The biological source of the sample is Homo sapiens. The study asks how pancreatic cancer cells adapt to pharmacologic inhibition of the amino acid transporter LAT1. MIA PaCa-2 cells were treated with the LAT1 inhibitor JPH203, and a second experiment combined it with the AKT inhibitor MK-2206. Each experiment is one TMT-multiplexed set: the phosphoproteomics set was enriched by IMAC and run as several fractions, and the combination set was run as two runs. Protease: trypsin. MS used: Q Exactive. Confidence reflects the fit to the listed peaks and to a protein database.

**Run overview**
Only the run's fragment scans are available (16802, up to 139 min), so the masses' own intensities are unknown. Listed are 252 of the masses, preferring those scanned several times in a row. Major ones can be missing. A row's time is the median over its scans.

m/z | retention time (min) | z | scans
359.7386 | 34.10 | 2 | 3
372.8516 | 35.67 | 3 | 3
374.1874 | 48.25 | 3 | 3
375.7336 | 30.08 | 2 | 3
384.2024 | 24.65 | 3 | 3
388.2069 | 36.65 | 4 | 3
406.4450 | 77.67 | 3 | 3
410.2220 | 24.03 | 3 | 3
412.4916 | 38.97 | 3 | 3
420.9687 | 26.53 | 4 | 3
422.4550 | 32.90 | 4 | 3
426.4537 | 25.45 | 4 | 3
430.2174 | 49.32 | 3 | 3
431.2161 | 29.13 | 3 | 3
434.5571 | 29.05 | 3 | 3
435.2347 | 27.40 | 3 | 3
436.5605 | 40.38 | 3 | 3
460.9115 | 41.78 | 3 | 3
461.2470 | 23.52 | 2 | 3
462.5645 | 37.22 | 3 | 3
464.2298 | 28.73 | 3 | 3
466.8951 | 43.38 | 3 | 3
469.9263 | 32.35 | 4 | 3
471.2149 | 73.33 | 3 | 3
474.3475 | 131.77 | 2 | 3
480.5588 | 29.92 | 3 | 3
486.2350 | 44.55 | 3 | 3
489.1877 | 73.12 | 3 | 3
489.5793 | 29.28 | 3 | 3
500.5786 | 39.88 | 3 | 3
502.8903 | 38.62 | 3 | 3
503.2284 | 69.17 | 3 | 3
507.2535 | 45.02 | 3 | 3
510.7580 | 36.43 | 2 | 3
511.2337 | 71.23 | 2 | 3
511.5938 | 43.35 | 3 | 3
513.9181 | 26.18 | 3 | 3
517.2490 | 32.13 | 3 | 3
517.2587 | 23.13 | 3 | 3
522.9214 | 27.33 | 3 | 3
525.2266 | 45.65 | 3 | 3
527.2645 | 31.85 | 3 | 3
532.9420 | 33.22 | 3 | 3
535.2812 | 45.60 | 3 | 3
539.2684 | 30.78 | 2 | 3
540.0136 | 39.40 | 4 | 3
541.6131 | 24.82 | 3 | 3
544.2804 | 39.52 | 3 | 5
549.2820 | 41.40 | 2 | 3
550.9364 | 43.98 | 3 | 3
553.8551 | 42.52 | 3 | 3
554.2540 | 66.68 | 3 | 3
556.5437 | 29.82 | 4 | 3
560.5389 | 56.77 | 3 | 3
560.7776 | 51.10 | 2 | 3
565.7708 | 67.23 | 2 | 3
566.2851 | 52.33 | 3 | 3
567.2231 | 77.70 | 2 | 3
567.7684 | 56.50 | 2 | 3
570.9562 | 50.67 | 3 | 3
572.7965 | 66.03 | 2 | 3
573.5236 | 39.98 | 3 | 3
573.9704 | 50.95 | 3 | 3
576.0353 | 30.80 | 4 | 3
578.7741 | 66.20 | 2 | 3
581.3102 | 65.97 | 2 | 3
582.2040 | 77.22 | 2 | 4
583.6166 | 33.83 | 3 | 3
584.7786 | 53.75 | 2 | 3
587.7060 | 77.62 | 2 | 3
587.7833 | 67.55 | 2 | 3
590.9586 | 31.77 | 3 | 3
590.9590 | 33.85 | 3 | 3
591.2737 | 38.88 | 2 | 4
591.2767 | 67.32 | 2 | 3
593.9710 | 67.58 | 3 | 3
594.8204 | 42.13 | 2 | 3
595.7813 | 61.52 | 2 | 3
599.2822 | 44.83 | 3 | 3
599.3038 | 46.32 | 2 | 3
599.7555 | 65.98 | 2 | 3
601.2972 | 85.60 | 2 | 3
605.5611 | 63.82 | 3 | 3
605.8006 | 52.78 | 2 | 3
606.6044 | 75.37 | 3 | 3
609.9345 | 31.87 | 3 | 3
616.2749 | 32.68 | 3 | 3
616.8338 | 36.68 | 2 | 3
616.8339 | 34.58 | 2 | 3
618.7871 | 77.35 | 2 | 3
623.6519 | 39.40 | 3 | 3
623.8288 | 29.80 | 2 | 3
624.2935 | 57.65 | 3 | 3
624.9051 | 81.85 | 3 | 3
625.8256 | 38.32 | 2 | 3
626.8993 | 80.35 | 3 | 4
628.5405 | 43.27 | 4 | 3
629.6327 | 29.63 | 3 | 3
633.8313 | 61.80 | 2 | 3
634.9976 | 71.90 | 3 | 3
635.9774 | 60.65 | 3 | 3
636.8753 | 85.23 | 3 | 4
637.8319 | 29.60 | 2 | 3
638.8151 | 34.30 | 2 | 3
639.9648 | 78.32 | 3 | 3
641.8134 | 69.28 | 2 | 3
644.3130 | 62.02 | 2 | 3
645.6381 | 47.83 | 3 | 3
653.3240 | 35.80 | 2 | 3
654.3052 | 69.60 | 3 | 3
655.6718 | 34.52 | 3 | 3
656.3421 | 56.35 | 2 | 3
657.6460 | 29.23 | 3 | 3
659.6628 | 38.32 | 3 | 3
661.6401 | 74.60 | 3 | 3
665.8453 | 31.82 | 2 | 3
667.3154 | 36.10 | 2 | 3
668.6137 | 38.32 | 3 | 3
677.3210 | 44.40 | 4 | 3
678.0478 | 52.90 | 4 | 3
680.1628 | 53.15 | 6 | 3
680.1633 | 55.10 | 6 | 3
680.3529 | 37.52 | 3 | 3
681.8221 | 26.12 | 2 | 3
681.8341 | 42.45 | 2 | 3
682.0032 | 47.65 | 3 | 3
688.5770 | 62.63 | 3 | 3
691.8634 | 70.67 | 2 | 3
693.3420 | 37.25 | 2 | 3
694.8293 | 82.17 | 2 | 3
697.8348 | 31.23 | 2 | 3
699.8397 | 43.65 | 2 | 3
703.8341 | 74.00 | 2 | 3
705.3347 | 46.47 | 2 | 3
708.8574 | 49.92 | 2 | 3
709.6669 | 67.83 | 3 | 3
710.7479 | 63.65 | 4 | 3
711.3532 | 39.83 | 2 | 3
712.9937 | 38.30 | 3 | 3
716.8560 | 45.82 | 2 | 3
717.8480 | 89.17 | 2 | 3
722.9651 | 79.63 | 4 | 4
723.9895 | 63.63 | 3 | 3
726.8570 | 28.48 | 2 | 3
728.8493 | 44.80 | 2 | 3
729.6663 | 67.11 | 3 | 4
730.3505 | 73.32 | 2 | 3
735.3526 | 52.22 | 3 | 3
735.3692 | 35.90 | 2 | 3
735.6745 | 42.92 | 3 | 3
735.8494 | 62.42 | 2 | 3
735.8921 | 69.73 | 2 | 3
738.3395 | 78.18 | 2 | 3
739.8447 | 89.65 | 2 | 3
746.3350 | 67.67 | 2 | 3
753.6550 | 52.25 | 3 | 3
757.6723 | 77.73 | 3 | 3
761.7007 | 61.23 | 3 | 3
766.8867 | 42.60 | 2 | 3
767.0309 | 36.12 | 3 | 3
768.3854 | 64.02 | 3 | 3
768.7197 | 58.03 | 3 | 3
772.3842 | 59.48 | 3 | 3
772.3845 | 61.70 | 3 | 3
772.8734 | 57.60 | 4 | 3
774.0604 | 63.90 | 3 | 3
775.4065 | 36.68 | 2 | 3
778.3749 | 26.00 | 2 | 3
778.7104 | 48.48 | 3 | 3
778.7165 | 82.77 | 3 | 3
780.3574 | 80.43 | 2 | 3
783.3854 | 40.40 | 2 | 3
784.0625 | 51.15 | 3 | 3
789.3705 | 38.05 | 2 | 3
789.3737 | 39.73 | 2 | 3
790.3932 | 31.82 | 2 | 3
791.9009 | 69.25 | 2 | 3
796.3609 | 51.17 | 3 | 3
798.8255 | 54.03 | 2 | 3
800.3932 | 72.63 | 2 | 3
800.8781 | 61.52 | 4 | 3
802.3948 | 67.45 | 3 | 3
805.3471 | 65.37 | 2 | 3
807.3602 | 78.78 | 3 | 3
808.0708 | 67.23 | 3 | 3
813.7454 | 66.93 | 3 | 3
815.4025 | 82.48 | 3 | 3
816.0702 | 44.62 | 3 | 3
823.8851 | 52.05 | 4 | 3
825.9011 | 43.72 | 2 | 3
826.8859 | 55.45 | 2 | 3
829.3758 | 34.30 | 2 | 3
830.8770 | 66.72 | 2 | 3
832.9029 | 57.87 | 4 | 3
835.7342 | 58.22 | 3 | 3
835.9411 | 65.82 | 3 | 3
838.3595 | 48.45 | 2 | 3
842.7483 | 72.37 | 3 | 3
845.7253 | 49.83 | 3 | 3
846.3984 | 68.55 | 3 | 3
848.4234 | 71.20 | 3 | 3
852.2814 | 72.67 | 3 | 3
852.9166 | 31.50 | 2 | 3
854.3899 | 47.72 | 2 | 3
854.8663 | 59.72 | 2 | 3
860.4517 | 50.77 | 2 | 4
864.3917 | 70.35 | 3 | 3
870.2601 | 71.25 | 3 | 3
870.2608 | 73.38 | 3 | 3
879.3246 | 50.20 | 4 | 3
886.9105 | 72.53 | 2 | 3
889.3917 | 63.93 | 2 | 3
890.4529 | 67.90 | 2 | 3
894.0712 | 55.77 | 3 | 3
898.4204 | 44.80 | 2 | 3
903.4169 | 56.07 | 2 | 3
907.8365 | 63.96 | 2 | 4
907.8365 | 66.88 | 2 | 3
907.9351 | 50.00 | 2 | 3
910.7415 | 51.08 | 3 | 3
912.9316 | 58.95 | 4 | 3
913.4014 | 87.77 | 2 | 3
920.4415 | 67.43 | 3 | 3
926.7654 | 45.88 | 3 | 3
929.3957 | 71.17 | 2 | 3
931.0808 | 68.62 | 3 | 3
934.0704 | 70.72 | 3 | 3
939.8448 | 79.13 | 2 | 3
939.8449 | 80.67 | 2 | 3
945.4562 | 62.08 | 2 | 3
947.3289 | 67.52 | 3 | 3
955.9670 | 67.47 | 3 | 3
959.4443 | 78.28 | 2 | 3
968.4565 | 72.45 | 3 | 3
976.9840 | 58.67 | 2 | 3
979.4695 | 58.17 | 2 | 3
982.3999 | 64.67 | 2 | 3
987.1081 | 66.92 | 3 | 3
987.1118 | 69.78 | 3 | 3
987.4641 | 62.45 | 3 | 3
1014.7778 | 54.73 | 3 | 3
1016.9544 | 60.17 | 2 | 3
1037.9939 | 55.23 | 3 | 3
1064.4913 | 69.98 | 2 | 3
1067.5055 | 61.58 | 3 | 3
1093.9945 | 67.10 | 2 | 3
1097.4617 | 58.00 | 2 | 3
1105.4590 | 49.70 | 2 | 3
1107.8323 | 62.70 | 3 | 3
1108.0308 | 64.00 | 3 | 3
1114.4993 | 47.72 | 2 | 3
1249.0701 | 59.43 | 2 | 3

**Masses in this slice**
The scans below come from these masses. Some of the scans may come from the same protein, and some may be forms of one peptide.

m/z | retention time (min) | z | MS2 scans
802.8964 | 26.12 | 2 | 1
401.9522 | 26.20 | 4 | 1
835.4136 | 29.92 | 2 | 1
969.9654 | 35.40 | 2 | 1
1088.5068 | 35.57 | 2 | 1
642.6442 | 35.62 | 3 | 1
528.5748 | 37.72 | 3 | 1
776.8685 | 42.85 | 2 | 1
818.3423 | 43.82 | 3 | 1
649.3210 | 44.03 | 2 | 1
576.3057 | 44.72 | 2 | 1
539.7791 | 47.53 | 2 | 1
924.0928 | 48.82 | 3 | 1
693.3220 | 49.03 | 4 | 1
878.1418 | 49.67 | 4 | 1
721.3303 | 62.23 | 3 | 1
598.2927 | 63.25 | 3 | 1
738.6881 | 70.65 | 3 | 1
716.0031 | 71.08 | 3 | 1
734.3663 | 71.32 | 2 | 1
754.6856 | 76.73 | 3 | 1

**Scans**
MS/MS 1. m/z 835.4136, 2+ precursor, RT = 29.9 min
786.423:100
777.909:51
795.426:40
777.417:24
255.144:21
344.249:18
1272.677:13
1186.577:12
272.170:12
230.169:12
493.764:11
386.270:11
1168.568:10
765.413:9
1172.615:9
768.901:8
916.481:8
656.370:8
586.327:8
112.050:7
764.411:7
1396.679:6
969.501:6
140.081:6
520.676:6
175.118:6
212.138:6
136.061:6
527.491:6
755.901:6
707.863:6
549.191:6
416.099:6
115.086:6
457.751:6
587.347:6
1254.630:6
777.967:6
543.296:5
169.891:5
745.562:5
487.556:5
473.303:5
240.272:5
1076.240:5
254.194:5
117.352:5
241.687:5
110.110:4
Putative IDs:
#1 [+229.1629]-RSNS[+79.9663]TTQVSQPR, 0.95
From: Centrosomal protein of 131 kDa (CEP131, Q9UPN4)
Assignments: 175.118 = y1, 230.169 = tag ion, 255.144 = y2-NH3, 272.170 = y2, 386.270 = b1, 473.303 = b2, 493.764 = b7-H3PO4^2, 543.296 = b8-H3PO4^2, 586.327 = y5, 587.347 = b3, 656.370 = b4-H3PO4, 786.423 = parent-H3PO4^2, 916.481 = y8, 1172.615 = b9-H3PO4, 1186.577 = y11-H3PO4

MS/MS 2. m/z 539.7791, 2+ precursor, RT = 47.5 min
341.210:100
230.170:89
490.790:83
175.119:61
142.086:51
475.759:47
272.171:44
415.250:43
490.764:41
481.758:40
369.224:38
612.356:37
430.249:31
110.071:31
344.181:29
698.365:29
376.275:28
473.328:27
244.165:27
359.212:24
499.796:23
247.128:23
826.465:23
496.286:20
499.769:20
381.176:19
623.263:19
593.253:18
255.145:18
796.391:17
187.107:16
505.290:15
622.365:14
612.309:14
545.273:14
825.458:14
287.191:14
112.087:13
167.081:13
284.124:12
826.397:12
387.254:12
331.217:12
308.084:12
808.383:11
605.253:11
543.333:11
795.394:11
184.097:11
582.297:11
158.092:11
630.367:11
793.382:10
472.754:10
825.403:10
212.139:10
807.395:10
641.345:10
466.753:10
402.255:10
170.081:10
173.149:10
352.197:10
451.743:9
Putative IDs:
#1 [+229.1629]-EALS[+79.9663]PPR, 0.99
From: Methyl-CpG-binding domain protein 4 (MBD4, O95243)
Assignments: 112.087 = imm R-NH3, 158.092 = y1-NH3, 175.119 = y1, 230.170 = tag ion, 255.145 = y2-NH3, 272.171 = y2, 331.217 = a1, 352.197 = y3-NH3, 359.212 = b1, 369.224 = y3, 402.255 = a2, 430.249 = b2, 490.790 = parent-H3PO4^2, 543.333 = b3, 612.356 = b4-H3PO4, 622.365 = y6-H3PO4

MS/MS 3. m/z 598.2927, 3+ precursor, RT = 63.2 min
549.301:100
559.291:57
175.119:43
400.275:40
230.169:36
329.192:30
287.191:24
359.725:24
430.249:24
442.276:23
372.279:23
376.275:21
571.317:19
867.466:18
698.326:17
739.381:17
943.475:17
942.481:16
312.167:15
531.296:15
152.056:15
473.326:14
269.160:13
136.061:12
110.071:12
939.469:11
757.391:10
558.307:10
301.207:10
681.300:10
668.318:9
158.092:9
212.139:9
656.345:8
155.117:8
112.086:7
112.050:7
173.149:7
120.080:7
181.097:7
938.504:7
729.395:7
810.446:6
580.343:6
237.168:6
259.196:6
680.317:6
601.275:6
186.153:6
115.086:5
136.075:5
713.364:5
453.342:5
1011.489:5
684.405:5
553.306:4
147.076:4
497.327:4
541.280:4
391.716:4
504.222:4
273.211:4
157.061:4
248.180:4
Putative IDs:
#1 [+229.1629]-AEEPTAGGS[+79.9663]LELPGR, 0.99
From: Tyrosine-protein kinase receptor TYRO3 (TYRO3, Q06418)
Assignments: 112.086 = imm R-NH3, 158.092 = y1-NH3, 175.119 = y1, 230.169 = tag ion, 273.211 = a1, 301.207 = b1, 312.167 = y3-NH3, 329.192 = y3, 430.249 = b2, 442.276 = y4, 531.296 = a3, 541.280 = b3-H2O, 553.306 = y5-H2O, 559.291 = b3, 571.317 = y5, 656.345 = b4, 684.405 = y6, 729.395 = a5, 739.381 = b5-H2O, 757.391 = b5, 810.446 = y8-H3PO4, 867.466 = y9-H3PO4, 938.504 = y10-H3PO4, 1011.489 = b9-H3PO4

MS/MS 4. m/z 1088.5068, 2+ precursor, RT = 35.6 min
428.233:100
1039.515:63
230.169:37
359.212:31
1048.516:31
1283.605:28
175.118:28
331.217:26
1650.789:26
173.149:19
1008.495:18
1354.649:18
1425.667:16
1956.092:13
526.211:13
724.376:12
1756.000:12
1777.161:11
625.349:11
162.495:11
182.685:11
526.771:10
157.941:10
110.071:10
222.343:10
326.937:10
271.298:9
Putative IDs:
#1 [+229.1629]-ES[+79.9663]PGAAATSSSGPQAQQHR, 0.90
From: 7SK snRNA methylphosphate capping enzyme (MEPCE, Q7L2J0)
Assignments: 110.071 = imm H, 175.118 = y1, 230.169 = tag ion, 331.217 = a1, 359.212 = b1, 428.233 = b2-H3PO4, 526.211 = b2, 724.376 = b6-H3PO4, 1008.495 = y9, 1039.515 = parent-H3PO4^2, 1283.605 = y12, 1354.649 = y13, 1425.667 = y14, 1650.789 = y17

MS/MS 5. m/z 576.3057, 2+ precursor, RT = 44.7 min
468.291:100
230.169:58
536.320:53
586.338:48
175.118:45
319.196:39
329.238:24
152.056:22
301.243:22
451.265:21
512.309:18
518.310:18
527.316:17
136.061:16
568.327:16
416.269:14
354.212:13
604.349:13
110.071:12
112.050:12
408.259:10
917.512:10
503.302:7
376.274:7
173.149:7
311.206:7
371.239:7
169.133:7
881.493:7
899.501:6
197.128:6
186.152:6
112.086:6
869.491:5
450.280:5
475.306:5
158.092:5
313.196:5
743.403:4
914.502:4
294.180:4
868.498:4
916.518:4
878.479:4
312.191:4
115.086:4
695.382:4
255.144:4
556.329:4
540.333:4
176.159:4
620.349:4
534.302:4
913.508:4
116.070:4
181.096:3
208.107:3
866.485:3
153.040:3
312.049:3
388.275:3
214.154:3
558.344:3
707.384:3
Putative IDs:
#1 [+229.1629]-VSST[+79.9663]PPVR, 0.98
From: Pecanex-like protein 3 (PCNX3, Q9H6A9)
Assignments: 112.086 = imm R-NH3, 158.092 = y1-NH3, 169.133 = internal PV-CO, 175.118 = y1, 197.128 = internal PV, 230.169 = tag ion, 294.180 = internal PPV, 301.243 = a1, 329.238 = b1, 354.212 = y3-NH3, 371.239 = y3, 388.275 = a2, 416.269 = b2, 450.280 = y4-H2O, 451.265 = y4-NH3, 468.291 = y4, 475.306 = a3, 503.302 = b3, 527.316 = parent-H3PO4^2, 586.338 = b4-H3PO4

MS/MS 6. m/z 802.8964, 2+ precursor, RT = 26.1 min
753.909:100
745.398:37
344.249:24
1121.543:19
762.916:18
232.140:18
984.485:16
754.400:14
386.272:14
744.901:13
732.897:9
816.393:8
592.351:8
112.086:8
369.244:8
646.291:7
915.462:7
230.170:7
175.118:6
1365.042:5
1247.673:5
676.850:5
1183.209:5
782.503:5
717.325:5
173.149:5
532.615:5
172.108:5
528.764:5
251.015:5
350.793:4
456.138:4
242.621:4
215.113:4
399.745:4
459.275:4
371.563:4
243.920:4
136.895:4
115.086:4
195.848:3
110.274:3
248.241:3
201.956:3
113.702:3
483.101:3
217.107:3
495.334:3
Putative IDs:
#1 [+229.1629]-RHS[+79.9663]VVAGGGGGEGR, 0.99
From: La-related protein 1 (LARP1, Q6PKG0)
Assignments: 112.086 = imm R-NH3, 175.118 = y1, 215.113 = y2-NH3, 230.170 = tag ion, 232.140 = y2, 386.272 = b1, 495.334 = a2, 528.764 = b8-NH3^2, 592.351 = b3-H3PO4, 646.291 = y8, 717.325 = y9, 753.909 = parent-H3PO4^2, 816.393 = y10, 915.462 = y11, 984.485 = y12-H3PO4, 1121.543 = y13-H3PO4

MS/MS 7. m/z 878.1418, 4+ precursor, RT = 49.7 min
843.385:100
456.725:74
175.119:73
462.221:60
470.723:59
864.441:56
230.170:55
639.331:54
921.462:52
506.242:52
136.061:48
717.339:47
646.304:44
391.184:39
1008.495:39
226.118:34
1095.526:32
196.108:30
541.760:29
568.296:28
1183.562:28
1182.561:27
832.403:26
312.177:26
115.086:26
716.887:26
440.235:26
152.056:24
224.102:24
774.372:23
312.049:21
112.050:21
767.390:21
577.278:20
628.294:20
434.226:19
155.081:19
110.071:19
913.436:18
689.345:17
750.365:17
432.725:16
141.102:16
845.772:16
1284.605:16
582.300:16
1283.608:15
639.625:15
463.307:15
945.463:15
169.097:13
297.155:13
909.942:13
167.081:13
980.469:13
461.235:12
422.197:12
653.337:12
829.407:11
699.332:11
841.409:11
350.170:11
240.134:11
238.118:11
Putative IDs:
#1 [+229.1629]-C[+57.0215]APSAGS[+79.9663]PAAAVGRES[+79.9663]PGAAATSSSGPQAQQHR as its M+1 isotope, 0.50
#2 [+229.1629]-C[+57.0215]APS[+79.9663]AGS[+79.9663]PAAAVGRESPGAAATSSSGPQAQQHR as its M+1 isotope, 0.30
Positional isomers that this scan does not fully resolve.
From: 7SK snRNA methylphosphate capping enzyme (MEPCE, Q7L2J0), if the peptide is right
Assignments for the first candidate: 110.071 = imm H, 175.119 = y1, 226.118 = internal PGA, 230.170 = tag ion, 240.134 = internal PAA, 297.155 = internal PQA, 312.177 = y2, 432.725 = y7^2, 440.235 = y3, 461.235 = b2, 568.296 = y4, 639.331 = y5, 750.365 = y6-NH3, 767.390 = y6, 864.441 = y7, 921.462 = y8, 1008.495 = y9, 1095.526 = y10, 1182.561 = y11, 1183.562 = y11 M+1, 1283.608 = y12, 1284.605 = y12 M+1

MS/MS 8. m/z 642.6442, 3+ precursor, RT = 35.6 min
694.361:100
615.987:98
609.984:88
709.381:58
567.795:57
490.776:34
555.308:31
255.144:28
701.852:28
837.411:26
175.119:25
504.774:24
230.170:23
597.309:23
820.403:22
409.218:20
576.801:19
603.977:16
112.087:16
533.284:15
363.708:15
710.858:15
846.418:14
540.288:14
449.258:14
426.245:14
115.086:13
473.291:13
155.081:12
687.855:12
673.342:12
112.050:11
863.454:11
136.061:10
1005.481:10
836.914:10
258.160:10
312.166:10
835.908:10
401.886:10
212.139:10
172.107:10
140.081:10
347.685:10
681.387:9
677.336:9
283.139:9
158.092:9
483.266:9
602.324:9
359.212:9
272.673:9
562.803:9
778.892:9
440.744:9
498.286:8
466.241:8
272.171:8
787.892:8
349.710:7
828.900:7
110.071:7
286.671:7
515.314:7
Putative IDs:
#1 [+229.1629]-ERGPGPGQGS[+79.9663]PGGGPGPR, 0.99
From: Probable tRNA (uracil-O(2)-)-methyltransferase (TRMT44, Q8IYL2)
Assignments: 112.087 = imm R-NH3, 155.081 = internal GP, 158.092 = y1-NH3, 175.119 = y1, 230.170 = tag ion, 255.144 = y2-NH3, 258.160 = b2^2, 272.171 = y2, 283.139 = internal PGQ, 286.671 = b3^2, 312.166 = y3-NH3, 347.685 = y8^2, 359.212 = b1, 363.708 = b5^2, 409.218 = y4-NH3, 426.245 = y4, 440.744 = b7^2, 466.241 = y5-NH3, 483.266 = y5, 498.286 = b2-NH3, 504.774 = b8^2, 515.314 = b2, 533.284 = b9^2, 540.288 = y6, 555.308 = b3-NH3, 567.795 = b10-H3PO4^2, 597.309 = y7, 609.984 = parent-H3PO4^3, 673.342 = b13-H3PO4^2, 677.336 = y8-NH3, 694.361 = y8, 701.852 = b14-H3PO4^2, 709.381 = b5-NH3, 778.892 = b16-H3PO4^2, 820.403 = y10-H3PO4, 863.454 = b7-NH3, 1005.481 = y12-H3PO4

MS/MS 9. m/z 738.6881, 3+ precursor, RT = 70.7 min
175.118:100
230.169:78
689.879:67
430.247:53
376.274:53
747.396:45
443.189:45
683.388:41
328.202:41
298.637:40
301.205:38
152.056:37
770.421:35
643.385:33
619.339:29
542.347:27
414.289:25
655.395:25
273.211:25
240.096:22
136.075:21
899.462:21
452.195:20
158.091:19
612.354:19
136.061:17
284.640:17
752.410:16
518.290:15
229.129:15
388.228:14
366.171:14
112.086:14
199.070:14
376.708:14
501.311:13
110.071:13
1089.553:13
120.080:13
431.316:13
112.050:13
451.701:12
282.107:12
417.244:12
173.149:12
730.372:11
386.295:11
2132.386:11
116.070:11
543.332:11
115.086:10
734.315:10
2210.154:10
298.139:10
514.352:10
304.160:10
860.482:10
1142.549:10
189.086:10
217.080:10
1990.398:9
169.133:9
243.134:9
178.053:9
Putative IDs:
#1 [+229.1629]-AELS[+79.9663]ASEQDNLQTTLER, 0.90
#2 [+229.1629]-AELSAS[+79.9663]EQDNLQTTLER, 0.10
Positional isomers that this scan does not fully resolve.
From: DNA repair protein complementing XP-C cells (XPC, Q01831)
Assignments for the first candidate: 112.086 = imm R-NH3, 158.091 = y1-NH3, 175.118 = y1, 230.169 = tag ion, 273.211 = a1, 301.205 = b1, 304.160 = y2, 417.244 = y3, 430.247 = b2, 518.290 = y4, 543.332 = b3, 612.354 = b4-H3PO4, 619.339 = y5, 683.388 = b5-H3PO4, 730.372 = y6-NH3, 747.396 = y6, 770.421 = b6-H3PO4, 860.482 = y7, 899.462 = b7-H3PO4, 1089.553 = y9, 1142.549 = b9-H3PO4

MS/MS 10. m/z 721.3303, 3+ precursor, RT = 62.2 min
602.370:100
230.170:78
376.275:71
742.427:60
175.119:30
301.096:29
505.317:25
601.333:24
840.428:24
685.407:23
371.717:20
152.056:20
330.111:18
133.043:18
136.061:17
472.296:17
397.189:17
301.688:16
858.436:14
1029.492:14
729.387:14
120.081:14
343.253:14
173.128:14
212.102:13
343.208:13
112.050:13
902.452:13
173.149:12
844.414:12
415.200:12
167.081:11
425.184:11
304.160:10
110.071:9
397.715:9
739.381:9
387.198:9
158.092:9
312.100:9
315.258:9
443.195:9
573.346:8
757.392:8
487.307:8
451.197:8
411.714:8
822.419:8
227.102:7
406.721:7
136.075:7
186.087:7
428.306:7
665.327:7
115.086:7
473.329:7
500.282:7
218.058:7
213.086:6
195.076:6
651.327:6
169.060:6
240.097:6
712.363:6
Putative IDs:
#1 [+229.1629]-LEES[+79.9663]STIGQDQTLM[+15.9949]ER, 0.35
#2 [+229.1629]-LEESS[+79.9663]TIGQDQTLM[+15.9949]ER, 0.30
#3 [+229.1629]-LEESST[+79.9663]IGQDQTLM[+15.9949]ER, 0.20
Positional isomers that this scan does not fully resolve.
From: SRSF protein kinase 1 (SRPK1, Q96SB4)
Assignments for the first candidate: 158.092 = y1-NH3, 175.119 = y1, 230.170 = tag ion, 304.160 = y2, 315.258 = a1, 343.253 = b1, 387.198 = y3-CH4SO, 451.197 = y3, 472.296 = b2, 500.282 = y4-CH4SO, 573.346 = a3, 601.333 = b3, 665.327 = y5, 729.387 = y6-CH4SO, 757.392 = b5-H3PO4, 844.414 = y7-CH4SO, 858.436 = b6-H3PO4, 1029.492 = y9-CH4SO

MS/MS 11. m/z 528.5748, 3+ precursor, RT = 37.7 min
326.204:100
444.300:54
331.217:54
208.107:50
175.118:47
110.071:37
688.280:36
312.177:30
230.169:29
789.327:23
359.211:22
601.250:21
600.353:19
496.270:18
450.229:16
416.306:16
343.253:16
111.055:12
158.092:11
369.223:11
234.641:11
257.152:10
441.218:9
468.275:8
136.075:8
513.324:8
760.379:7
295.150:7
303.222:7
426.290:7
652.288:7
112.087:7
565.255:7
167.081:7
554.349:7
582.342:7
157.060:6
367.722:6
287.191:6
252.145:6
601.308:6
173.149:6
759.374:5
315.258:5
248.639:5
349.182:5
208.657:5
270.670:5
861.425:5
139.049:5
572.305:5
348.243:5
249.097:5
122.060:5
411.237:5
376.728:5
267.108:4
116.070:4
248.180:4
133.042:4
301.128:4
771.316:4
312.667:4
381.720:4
Putative IDs:
#1 [+229.1629]-TISS[+79.9663]PTSC[+57.0215]EHR, 0.65
#2 [+229.1629]-TIS[+79.9663]SPTSC[+57.0215]EHR, 0.30
Positional isomers that this scan does not fully resolve.
From: Sprouty-related, EVH1 domain-containing protein 2 (SPRED2, Q7Z698)
Assignments for the first candidate: 110.071 = imm H, 112.087 = imm R-NH3, 133.042 = imm C(cam), 158.092 = y1-NH3, 175.118 = y1, 230.169 = tag ion, 249.097 = internal EH-H2O, 267.108 = internal EH, 295.150 = y2-NH3, 301.128 = y4^2, 303.222 = a1, 312.177 = y2, 331.217 = b1, 416.306 = a2, 426.290 = b2-H2O, 441.218 = y3, 444.300 = b2, 513.324 = b3-H2O, 600.353 = b4-H3PO4, 601.250 = y4, 688.280 = y5, 771.316 = y6-H2O, 789.327 = y6

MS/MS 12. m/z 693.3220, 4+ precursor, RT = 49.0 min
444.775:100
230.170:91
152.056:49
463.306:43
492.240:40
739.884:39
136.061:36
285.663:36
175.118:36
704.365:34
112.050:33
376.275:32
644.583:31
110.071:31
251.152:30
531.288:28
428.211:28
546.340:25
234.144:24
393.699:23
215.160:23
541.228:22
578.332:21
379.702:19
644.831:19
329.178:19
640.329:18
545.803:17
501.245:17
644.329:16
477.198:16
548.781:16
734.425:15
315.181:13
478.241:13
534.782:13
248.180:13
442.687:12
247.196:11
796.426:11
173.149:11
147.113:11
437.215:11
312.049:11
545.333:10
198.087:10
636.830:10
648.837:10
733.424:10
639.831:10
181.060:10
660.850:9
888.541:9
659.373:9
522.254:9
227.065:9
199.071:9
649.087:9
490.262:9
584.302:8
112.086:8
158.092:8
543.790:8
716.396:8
Putative IDs:
#1 [+229.1629]-RDS[+79.9663]SES[+79.9663]QLASTESDK[+229.1629]PTTGR, 0.90
#2 [+229.1629]-RDSS[+79.9663]ES[+79.9663]QLASTESDK[+229.1629]PTTGR, 0.10
Positional isomers that this scan does not fully resolve.
From: Protein ARK2N (ARK2N, Q96B23)
Assignments for the first candidate: 112.086 = imm R-NH3, 158.092 = y1-NH3, 175.118 = y1, 230.170 = tag ion, 251.152 = b2^2, 285.663 = b3-H3PO4^2, 329.178 = b4-H3PO4^2, 393.699 = b5-H3PO4^2, 442.687 = b5^2, 444.775 = y6^2, 477.198 = b6-H3PO4^2, 531.288 = y5, 541.228 = b7-H3PO4^2, 545.803 = y8^2, 660.850 = y10^2, 704.365 = y11^2, 739.884 = y12^2, 796.426 = y13^2, 888.541 = y6

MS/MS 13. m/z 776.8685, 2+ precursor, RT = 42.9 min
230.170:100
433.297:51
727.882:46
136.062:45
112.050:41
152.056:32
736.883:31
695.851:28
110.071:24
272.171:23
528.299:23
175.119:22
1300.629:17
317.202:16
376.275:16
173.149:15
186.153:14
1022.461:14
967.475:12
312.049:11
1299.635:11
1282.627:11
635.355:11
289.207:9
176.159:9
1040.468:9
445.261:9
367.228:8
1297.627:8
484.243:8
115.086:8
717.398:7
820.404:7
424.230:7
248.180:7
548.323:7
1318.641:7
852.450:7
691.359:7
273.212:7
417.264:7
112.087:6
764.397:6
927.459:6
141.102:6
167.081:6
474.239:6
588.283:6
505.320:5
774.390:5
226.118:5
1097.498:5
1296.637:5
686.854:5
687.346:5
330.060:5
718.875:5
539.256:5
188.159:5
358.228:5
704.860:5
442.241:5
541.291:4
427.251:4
Putative IDs:
#1 [+229.1629]-SQT[+79.9663]YESDGK[+229.1629], 0.99
From: Disintegrin and metalloproteinase domain-containing protein 9 (ADAM9, Q13443)
Assignments: 230.170 = tag ion, 289.207 = a1, 317.202 = b1, 376.275 = y1, 417.264 = a2, 427.251 = b2-H2O, 433.297 = y2, 445.261 = b2, 528.299 = b3-H3PO4, 548.323 = y3, 635.355 = y4, 691.359 = b4-H3PO4, 727.882 = parent-H3PO4^2, 764.397 = y5, 820.404 = b5-H3PO4, 927.459 = y6, 1022.461 = b7-H3PO4

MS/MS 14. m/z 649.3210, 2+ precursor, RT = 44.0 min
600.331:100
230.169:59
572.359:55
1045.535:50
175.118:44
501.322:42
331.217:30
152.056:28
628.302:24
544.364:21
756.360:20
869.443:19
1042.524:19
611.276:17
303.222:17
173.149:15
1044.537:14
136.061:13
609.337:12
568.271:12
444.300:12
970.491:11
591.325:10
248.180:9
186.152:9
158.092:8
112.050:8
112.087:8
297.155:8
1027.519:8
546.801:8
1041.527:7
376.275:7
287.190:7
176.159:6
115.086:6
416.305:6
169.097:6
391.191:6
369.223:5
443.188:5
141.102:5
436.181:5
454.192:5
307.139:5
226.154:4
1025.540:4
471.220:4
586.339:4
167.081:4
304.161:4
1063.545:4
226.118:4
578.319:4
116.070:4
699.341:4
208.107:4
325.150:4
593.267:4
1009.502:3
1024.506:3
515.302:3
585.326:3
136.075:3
Putative IDs:
#1 [+229.1629]-TLGAPAS[+79.9663]SER, 0.95
#2 [+229.1629]-TLGAPASS[+79.9663]ER, 0.05
Positional isomers that this scan does not fully resolve.
From: RNA polymerase II subunit A C-terminal domain phosphatase (CTDP1, Q9Y5B0)
Assignments for the first candidate: 112.087 = imm R-NH3, 141.102 = internal AP-CO, 158.092 = y1-NH3, 169.097 = internal AP, 175.118 = y1, 226.118 = internal GAP, 230.169 = tag ion, 297.155 = internal GAPA, 303.222 = a1, 304.161 = y2, 331.217 = b1, 391.191 = y3, 416.305 = a2, 444.300 = b2, 501.322 = b3, 544.364 = a4, 572.359 = b4, 600.331 = parent-H3PO4^2, 628.302 = y6-H3PO4, 699.341 = y7-H3PO4, 756.360 = y8-H3PO4, 869.443 = y9-H3PO4, 1025.540 = b9-H3PO4

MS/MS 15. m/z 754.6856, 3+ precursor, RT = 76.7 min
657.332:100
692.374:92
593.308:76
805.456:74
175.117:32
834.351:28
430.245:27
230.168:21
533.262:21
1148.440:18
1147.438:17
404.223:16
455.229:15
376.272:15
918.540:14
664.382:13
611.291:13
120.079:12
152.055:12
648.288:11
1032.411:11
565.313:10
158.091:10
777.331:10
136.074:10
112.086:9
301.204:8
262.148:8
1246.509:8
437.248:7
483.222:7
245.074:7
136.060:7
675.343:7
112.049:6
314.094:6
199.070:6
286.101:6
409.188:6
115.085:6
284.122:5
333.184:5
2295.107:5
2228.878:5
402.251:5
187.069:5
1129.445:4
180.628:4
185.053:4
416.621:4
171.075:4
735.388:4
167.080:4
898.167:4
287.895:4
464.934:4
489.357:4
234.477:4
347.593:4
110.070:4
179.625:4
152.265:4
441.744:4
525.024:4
Putative IDs:
#1 [+229.1629]-AEYVLIVDS[+79.9663]EGEDEAASR, 0.99
From: Muscular LMNA-interacting protein (MLIP, Q5VWP3)
Assignments: 112.086 = imm R-NH3, 136.074 = imm Y, 158.091 = y1-NH3, 175.117 = y1, 187.069 = internal EG, 230.168 = tag ion, 245.074 = internal ED, 262.148 = y2, 301.204 = b1, 333.184 = y3, 402.251 = a2, 404.223 = y4, 430.245 = b2, 533.262 = y5, 565.313 = a3, 593.308 = b3, 648.288 = y6, 664.382 = a4, 692.374 = b4, 777.331 = y7, 805.456 = b5, 834.351 = y8, 918.540 = b6, 1032.411 = y10-H3PO4, 1147.438 = y11-H3PO4, 1148.440 = y11-H3PO4 M+1, 1246.509 = y12-H3PO4

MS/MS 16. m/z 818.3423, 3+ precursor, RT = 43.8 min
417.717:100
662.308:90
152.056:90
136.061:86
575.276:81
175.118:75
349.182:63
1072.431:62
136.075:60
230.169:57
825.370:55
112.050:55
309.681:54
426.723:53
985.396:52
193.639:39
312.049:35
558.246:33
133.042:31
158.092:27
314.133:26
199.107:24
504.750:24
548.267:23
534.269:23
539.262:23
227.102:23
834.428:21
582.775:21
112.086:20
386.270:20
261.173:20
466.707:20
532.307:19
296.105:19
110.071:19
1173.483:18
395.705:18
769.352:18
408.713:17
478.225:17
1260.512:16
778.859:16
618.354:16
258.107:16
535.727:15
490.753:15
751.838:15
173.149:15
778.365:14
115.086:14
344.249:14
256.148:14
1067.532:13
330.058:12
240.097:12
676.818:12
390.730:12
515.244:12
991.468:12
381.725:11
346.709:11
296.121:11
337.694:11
Putative IDs:
#1 [+229.1629]-RYS[+79.9663]TDSSSSTSC[+57.0215]YSPESSR, 0.98
From: Pecanex-like protein 3 (PCNX3, Q9H6A9)
Assignments: 112.086 = imm R-NH3, 133.042 = imm C(cam), 136.075 = imm Y, 158.092 = y1-NH3, 175.118 = y1, 193.639 = b1^2, 199.107 = internal PE-CO, 227.102 = internal PE, 230.169 = tag ion, 296.121 = internal SPE-H2O, 309.681 = b3-H3PO4^2, 314.133 = internal SPE, 349.182 = y3, 386.270 = b1, 417.717 = b5-H3PO4^2, 466.707 = b5^2, 478.225 = y4, 504.750 = b7-H3PO4^2, 532.307 = b2-NH3, 548.267 = b8-H3PO4^2, 558.246 = y5-NH3, 575.276 = y5, 618.354 = b3-H3PO4, 662.308 = y6, 825.370 = y7, 834.428 = b5-H3PO4, 985.396 = y8, 1072.431 = y9, 1173.483 = y10, 1260.512 = y11

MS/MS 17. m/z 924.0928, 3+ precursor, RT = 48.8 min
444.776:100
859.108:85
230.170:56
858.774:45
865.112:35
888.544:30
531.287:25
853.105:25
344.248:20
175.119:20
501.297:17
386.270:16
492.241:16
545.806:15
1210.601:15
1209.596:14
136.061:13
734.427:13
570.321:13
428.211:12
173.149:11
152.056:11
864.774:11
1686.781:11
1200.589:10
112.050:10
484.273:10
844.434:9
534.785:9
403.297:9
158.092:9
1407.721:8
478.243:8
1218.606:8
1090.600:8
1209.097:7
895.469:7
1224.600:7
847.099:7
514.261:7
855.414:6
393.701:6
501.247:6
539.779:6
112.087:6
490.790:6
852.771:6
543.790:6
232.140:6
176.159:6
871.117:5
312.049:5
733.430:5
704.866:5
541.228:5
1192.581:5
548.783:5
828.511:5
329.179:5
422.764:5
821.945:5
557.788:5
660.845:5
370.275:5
Putative IDs:
#1 [+229.1629]-RDS[+79.9663]SES[+79.9663]QLASTESDK[+229.1629]PTTGR, 0.35
#2 [+229.1629]-RDSS[+79.9663]ES[+79.9663]QLASTESDK[+229.1629]PTTGR, 0.25
#3 [+229.1629]-RDS[+79.9663]SESQLAS[+79.9663]TESDK[+229.1629]PTTGR, 0.15
#4 [+229.1629]-RDSS[+79.9663]ESQLAS[+79.9663]TESDK[+229.1629]PTTGR, 0.10
Positional isomers that this scan does not fully resolve.
From: Protein ARK2N (ARK2N, Q96B23)
Assignments for the first candidate: 112.087 = imm R-NH3, 158.092 = y1-NH3, 175.119 = y1, 230.170 = tag ion, 232.140 = y2, 329.179 = b4-H3PO4^2, 386.270 = b1, 393.701 = b5-H3PO4^2, 444.776 = y6^2, 484.273 = b2-NH3, 501.297 = b2, 514.261 = y5-NH3, 531.287 = y5, 541.228 = b7-H3PO4^2, 545.806 = y8^2, 570.321 = b3-H3PO4, 660.845 = y10^2, 888.544 = y6, 1090.600 = y8, 1407.721 = y11

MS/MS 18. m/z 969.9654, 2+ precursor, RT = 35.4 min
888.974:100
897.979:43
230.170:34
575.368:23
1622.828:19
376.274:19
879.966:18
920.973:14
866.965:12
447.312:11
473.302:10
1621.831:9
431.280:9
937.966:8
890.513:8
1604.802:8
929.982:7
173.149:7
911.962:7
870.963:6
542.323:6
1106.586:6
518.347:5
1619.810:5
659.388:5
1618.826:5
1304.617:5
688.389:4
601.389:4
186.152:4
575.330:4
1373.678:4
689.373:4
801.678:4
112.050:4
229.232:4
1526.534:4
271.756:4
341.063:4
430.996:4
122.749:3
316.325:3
Putative IDs:
#1 [+229.1629]-SRSES[+79.9663]ETSTM[+15.9949]AAK[+229.1629], 0.30
#2 [+229.1629]-SRSESET[+79.9663]STM[+15.9949]AAK[+229.1629], 0.20
#3 [+229.1629]-SRSESETS[+79.9663]TM[+15.9949]AAK[+229.1629], 0.20
#4 [+229.1629]-SRSESETST[+79.9663]M[+15.9949]AAK[+229.1629], 0.10
Positional isomers that this scan does not fully resolve.
From: Protein ARK2N (ARK2N, Q96B23)
Assignments for the first candidate: 230.170 = tag ion, 376.274 = y1, 447.312 = y2, 473.302 = b2, 518.347 = y3, 542.323 = b3-H2O, 601.389 = y4-CH4SO, 689.373 = b4, 890.513 = y7-CH4SO, 920.973 = parent-H3PO4^2, 937.966 = parent-CH4SO^2

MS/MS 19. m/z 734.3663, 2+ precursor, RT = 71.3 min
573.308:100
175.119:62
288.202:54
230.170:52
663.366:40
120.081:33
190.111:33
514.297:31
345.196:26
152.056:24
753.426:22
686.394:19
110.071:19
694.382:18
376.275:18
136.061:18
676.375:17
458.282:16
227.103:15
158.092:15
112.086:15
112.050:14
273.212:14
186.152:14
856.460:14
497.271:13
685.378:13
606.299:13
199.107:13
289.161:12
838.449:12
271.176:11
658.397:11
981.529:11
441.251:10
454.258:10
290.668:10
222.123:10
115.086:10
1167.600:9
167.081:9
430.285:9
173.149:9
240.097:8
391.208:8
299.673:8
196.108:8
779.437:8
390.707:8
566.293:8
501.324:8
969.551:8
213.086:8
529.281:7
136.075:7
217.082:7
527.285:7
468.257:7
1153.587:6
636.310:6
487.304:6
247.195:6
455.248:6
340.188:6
Putative IDs:
#1 [+229.1629]-DLDITS[+79.9663]PELR, 0.85
#2 [+229.1629]-DLDIT[+79.9663]SPELR, 0.10
Positional isomers that this scan does not fully resolve.
From: E3 ubiquitin-protein ligase TRIM21 (TRIM21, P19474)
Assignments for the first candidate: 112.086 = imm R-NH3, 158.092 = y1-NH3, 175.119 = y1, 230.170 = tag ion, 271.176 = y2-NH3, 288.202 = y2, 340.188 = internal PEL, 345.196 = b1, 430.285 = a2, 458.282 = b2, 497.271 = y4-NH3, 514.297 = y4, 573.308 = b3, 658.397 = a4, 685.378 = parent-H3PO4^2, 686.394 = b4, 856.460 = b6-H3PO4

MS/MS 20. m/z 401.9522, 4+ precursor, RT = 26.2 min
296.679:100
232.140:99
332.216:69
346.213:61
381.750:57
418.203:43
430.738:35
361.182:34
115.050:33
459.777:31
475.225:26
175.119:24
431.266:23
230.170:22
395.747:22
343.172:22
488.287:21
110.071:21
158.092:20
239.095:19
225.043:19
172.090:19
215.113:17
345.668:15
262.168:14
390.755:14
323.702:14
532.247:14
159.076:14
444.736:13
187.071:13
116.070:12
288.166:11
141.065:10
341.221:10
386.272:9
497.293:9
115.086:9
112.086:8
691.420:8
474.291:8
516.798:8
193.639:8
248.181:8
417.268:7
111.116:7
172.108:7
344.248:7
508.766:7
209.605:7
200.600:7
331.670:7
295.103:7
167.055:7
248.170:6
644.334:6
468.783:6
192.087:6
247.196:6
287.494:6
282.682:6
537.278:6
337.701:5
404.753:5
Same neutral mass as scan 6, in a different charge state and at about the same time. The peaks in common include scan 6's b1, y1 and y2.
Putative IDs:
#1 [+229.1629]-RHS[+79.9663]VVAGGGGGEGR, 0.99
From: La-related protein 1 (LARP1, Q6PKG0)
Assignments: 110.071 = imm H, 112.086 = imm R-NH3, 115.050 = internal GG, 158.092 = y1-NH3, 159.076 = internal GE-CO, 172.090 = y3-H2O^2, 175.119 = y1, 187.071 = internal GE, 193.639 = b1^2, 200.600 = y4-H2O^2, 209.605 = y4^2, 215.113 = y2-NH3, 230.170 = tag ion, 232.140 = y2, 262.168 = b2^2, 296.679 = b3-H3PO4^2, 343.172 = y3-H2O, 345.668 = b3^2, 346.213 = b4-H3PO4^2, 361.182 = y3, 386.272 = b1, 395.747 = b5-H3PO4^2, 418.203 = y4, 431.266 = b6-H3PO4^2, 444.736 = b5^2, 459.777 = b7-H3PO4^2, 475.225 = y5, 488.287 = b8-H3PO4^2, 508.766 = b7^2, 516.798 = b9-H3PO4^2, 532.247 = y6, 537.278 = b8^2, 691.420 = b4-H3PO4

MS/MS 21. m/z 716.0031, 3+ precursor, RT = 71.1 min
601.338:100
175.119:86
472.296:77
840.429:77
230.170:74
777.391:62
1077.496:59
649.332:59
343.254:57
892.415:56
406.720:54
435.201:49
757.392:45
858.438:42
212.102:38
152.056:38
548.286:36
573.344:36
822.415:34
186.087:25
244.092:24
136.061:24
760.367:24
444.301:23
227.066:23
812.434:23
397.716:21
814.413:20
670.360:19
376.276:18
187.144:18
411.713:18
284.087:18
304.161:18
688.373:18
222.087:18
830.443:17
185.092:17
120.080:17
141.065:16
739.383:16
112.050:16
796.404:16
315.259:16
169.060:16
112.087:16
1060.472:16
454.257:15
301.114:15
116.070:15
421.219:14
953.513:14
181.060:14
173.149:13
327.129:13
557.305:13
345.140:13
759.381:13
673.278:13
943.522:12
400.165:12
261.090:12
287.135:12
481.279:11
Putative IDs:
#1 [+229.1629]-LEESS[+79.9663]TIGQDQTLMER, 0.75
#2 [+229.1629]-LEESST[+79.9663]IGQDQTLMER, 0.15
#3 [+229.1629]-LEES[+79.9663]STIGQDQTLMER, 0.05
Positional isomers that this scan does not fully resolve.
From: SRSF protein kinase 1 (SRPK1, Q96SB4)
Assignments for the first candidate: 112.087 = imm R-NH3, 175.119 = y1, 186.087 = internal GQ, 230.170 = tag ion, 244.092 = internal QD, 261.090 = internal ME, 287.135 = y2-NH3, 301.114 = internal GQD, 304.161 = y2, 315.259 = a1, 327.129 = internal DQT-H2O, 343.254 = b1, 345.140 = internal DQT, 435.201 = y3, 444.301 = a2, 472.296 = b2, 548.286 = y4, 573.344 = a3, 601.338 = b3, 649.332 = y5, 670.360 = b4-H2O, 688.373 = b4, 757.392 = b5-H3PO4, 759.381 = y6-H2O, 760.367 = y6-NH3, 777.391 = y6, 858.438 = b6-H3PO4, 892.415 = y7, 1060.472 = y9-NH3, 1077.496 = y9

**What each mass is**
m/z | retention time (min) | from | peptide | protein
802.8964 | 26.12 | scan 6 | [+229.1629]-RHS[+79.9663]VVAGGGGGEGR | LARP1
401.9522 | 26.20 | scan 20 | [+229.1629]-RHS[+79.9663]VVAGGGGGEGR | LARP1
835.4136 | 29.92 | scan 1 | [+229.1629]-RSNS[+79.9663]TTQVSQPR | CEP131
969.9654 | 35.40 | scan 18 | [+229.1629]-SRSES[+79.9663]ETSTM[+15.9949]AAK[+229.1629] (site uncertain) | ARK2N
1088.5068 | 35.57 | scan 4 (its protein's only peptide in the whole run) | [+229.1629]-ES[+79.9663]PGAAATSSSGPQAQQHR | MEPCE (rests on one peptide)
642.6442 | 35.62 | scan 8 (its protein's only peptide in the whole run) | [+229.1629]-ERGPGPGQGS[+79.9663]PGGGPGPR | TRMT44 (rests on one peptide)
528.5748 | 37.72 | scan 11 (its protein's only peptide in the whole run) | [+229.1629]-TISS[+79.9663]PTSC[+57.0215]EHR (site uncertain) | SPRED2 (rests on one peptide)
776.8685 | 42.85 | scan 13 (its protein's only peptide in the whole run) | [+229.1629]-SQT[+79.9663]YESDGK[+229.1629] | ADAM9 (rests on one peptide)
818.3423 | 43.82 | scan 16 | [+229.1629]-RYS[+79.9663]TDSSSSTSC[+57.0215]YSPESSR | PCNX3
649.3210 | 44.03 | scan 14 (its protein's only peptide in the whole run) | [+229.1629]-TLGAPAS[+79.9663]SER (site uncertain) | CTDP1 (rests on one peptide)
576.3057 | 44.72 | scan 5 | [+229.1629]-VSST[+79.9663]PPVR | PCNX3
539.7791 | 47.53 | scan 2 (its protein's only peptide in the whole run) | [+229.1629]-EALS[+79.9663]PPR | MBD4 (rests on one peptide)
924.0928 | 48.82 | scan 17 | [+229.1629]-RDS[+79.9663]SES[+79.9663]QLASTESDK[+229.1629]PTTGR (site uncertain) | ARK2N
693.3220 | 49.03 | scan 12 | [+229.1629]-RDS[+79.9663]SES[+79.9663]QLASTESDK[+229.1629]PTTGR (site uncertain) | ARK2N
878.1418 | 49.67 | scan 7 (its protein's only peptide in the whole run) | [+229.1629]-C[+57.0215]APSAGS[+79.9663]PAAAVGRES[+79.9663]PGAAATSSSGPQAQQHR as its M+1 isotope (uncertain) | MEPCE, if the peptide is right (rests on one peptide)
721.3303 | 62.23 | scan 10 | [+229.1629]-LEES[+79.9663]STIGQDQTLM[+15.9949]ER (site uncertain) | SRPK1
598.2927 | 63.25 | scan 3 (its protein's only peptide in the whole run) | [+229.1629]-AEEPTAGGS[+79.9663]LELPGR | TYRO3 (rests on one peptide)
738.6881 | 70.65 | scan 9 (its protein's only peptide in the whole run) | [+229.1629]-AELS[+79.9663]ASEQDNLQTTLER (site uncertain) | XPC (rests on one peptide)
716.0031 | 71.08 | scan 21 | [+229.1629]-LEESS[+79.9663]TIGQDQTLMER (site uncertain) | SRPK1
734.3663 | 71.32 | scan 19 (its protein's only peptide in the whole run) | [+229.1629]-DLDITS[+79.9663]PELR (site uncertain) | TRIM21 (rests on one peptide)
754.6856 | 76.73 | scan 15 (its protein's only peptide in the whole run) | [+229.1629]-AEYVLIVDS[+79.9663]EGEDEAASR | MLIP (rests on one peptide)

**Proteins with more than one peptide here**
- Scans 5 and 16: 2 peptides of Pecanex-like protein 3 (PCNX3, Q9H6A9). These scans cover residues 126-133 and 441-459 of its 2034 residues.
- Scans 12, 17 and 18: 2 peptides of Protein ARK2N (ARK2N, Q96B23). These scans cover residues 64-83 and 143-155 of its 404 residues.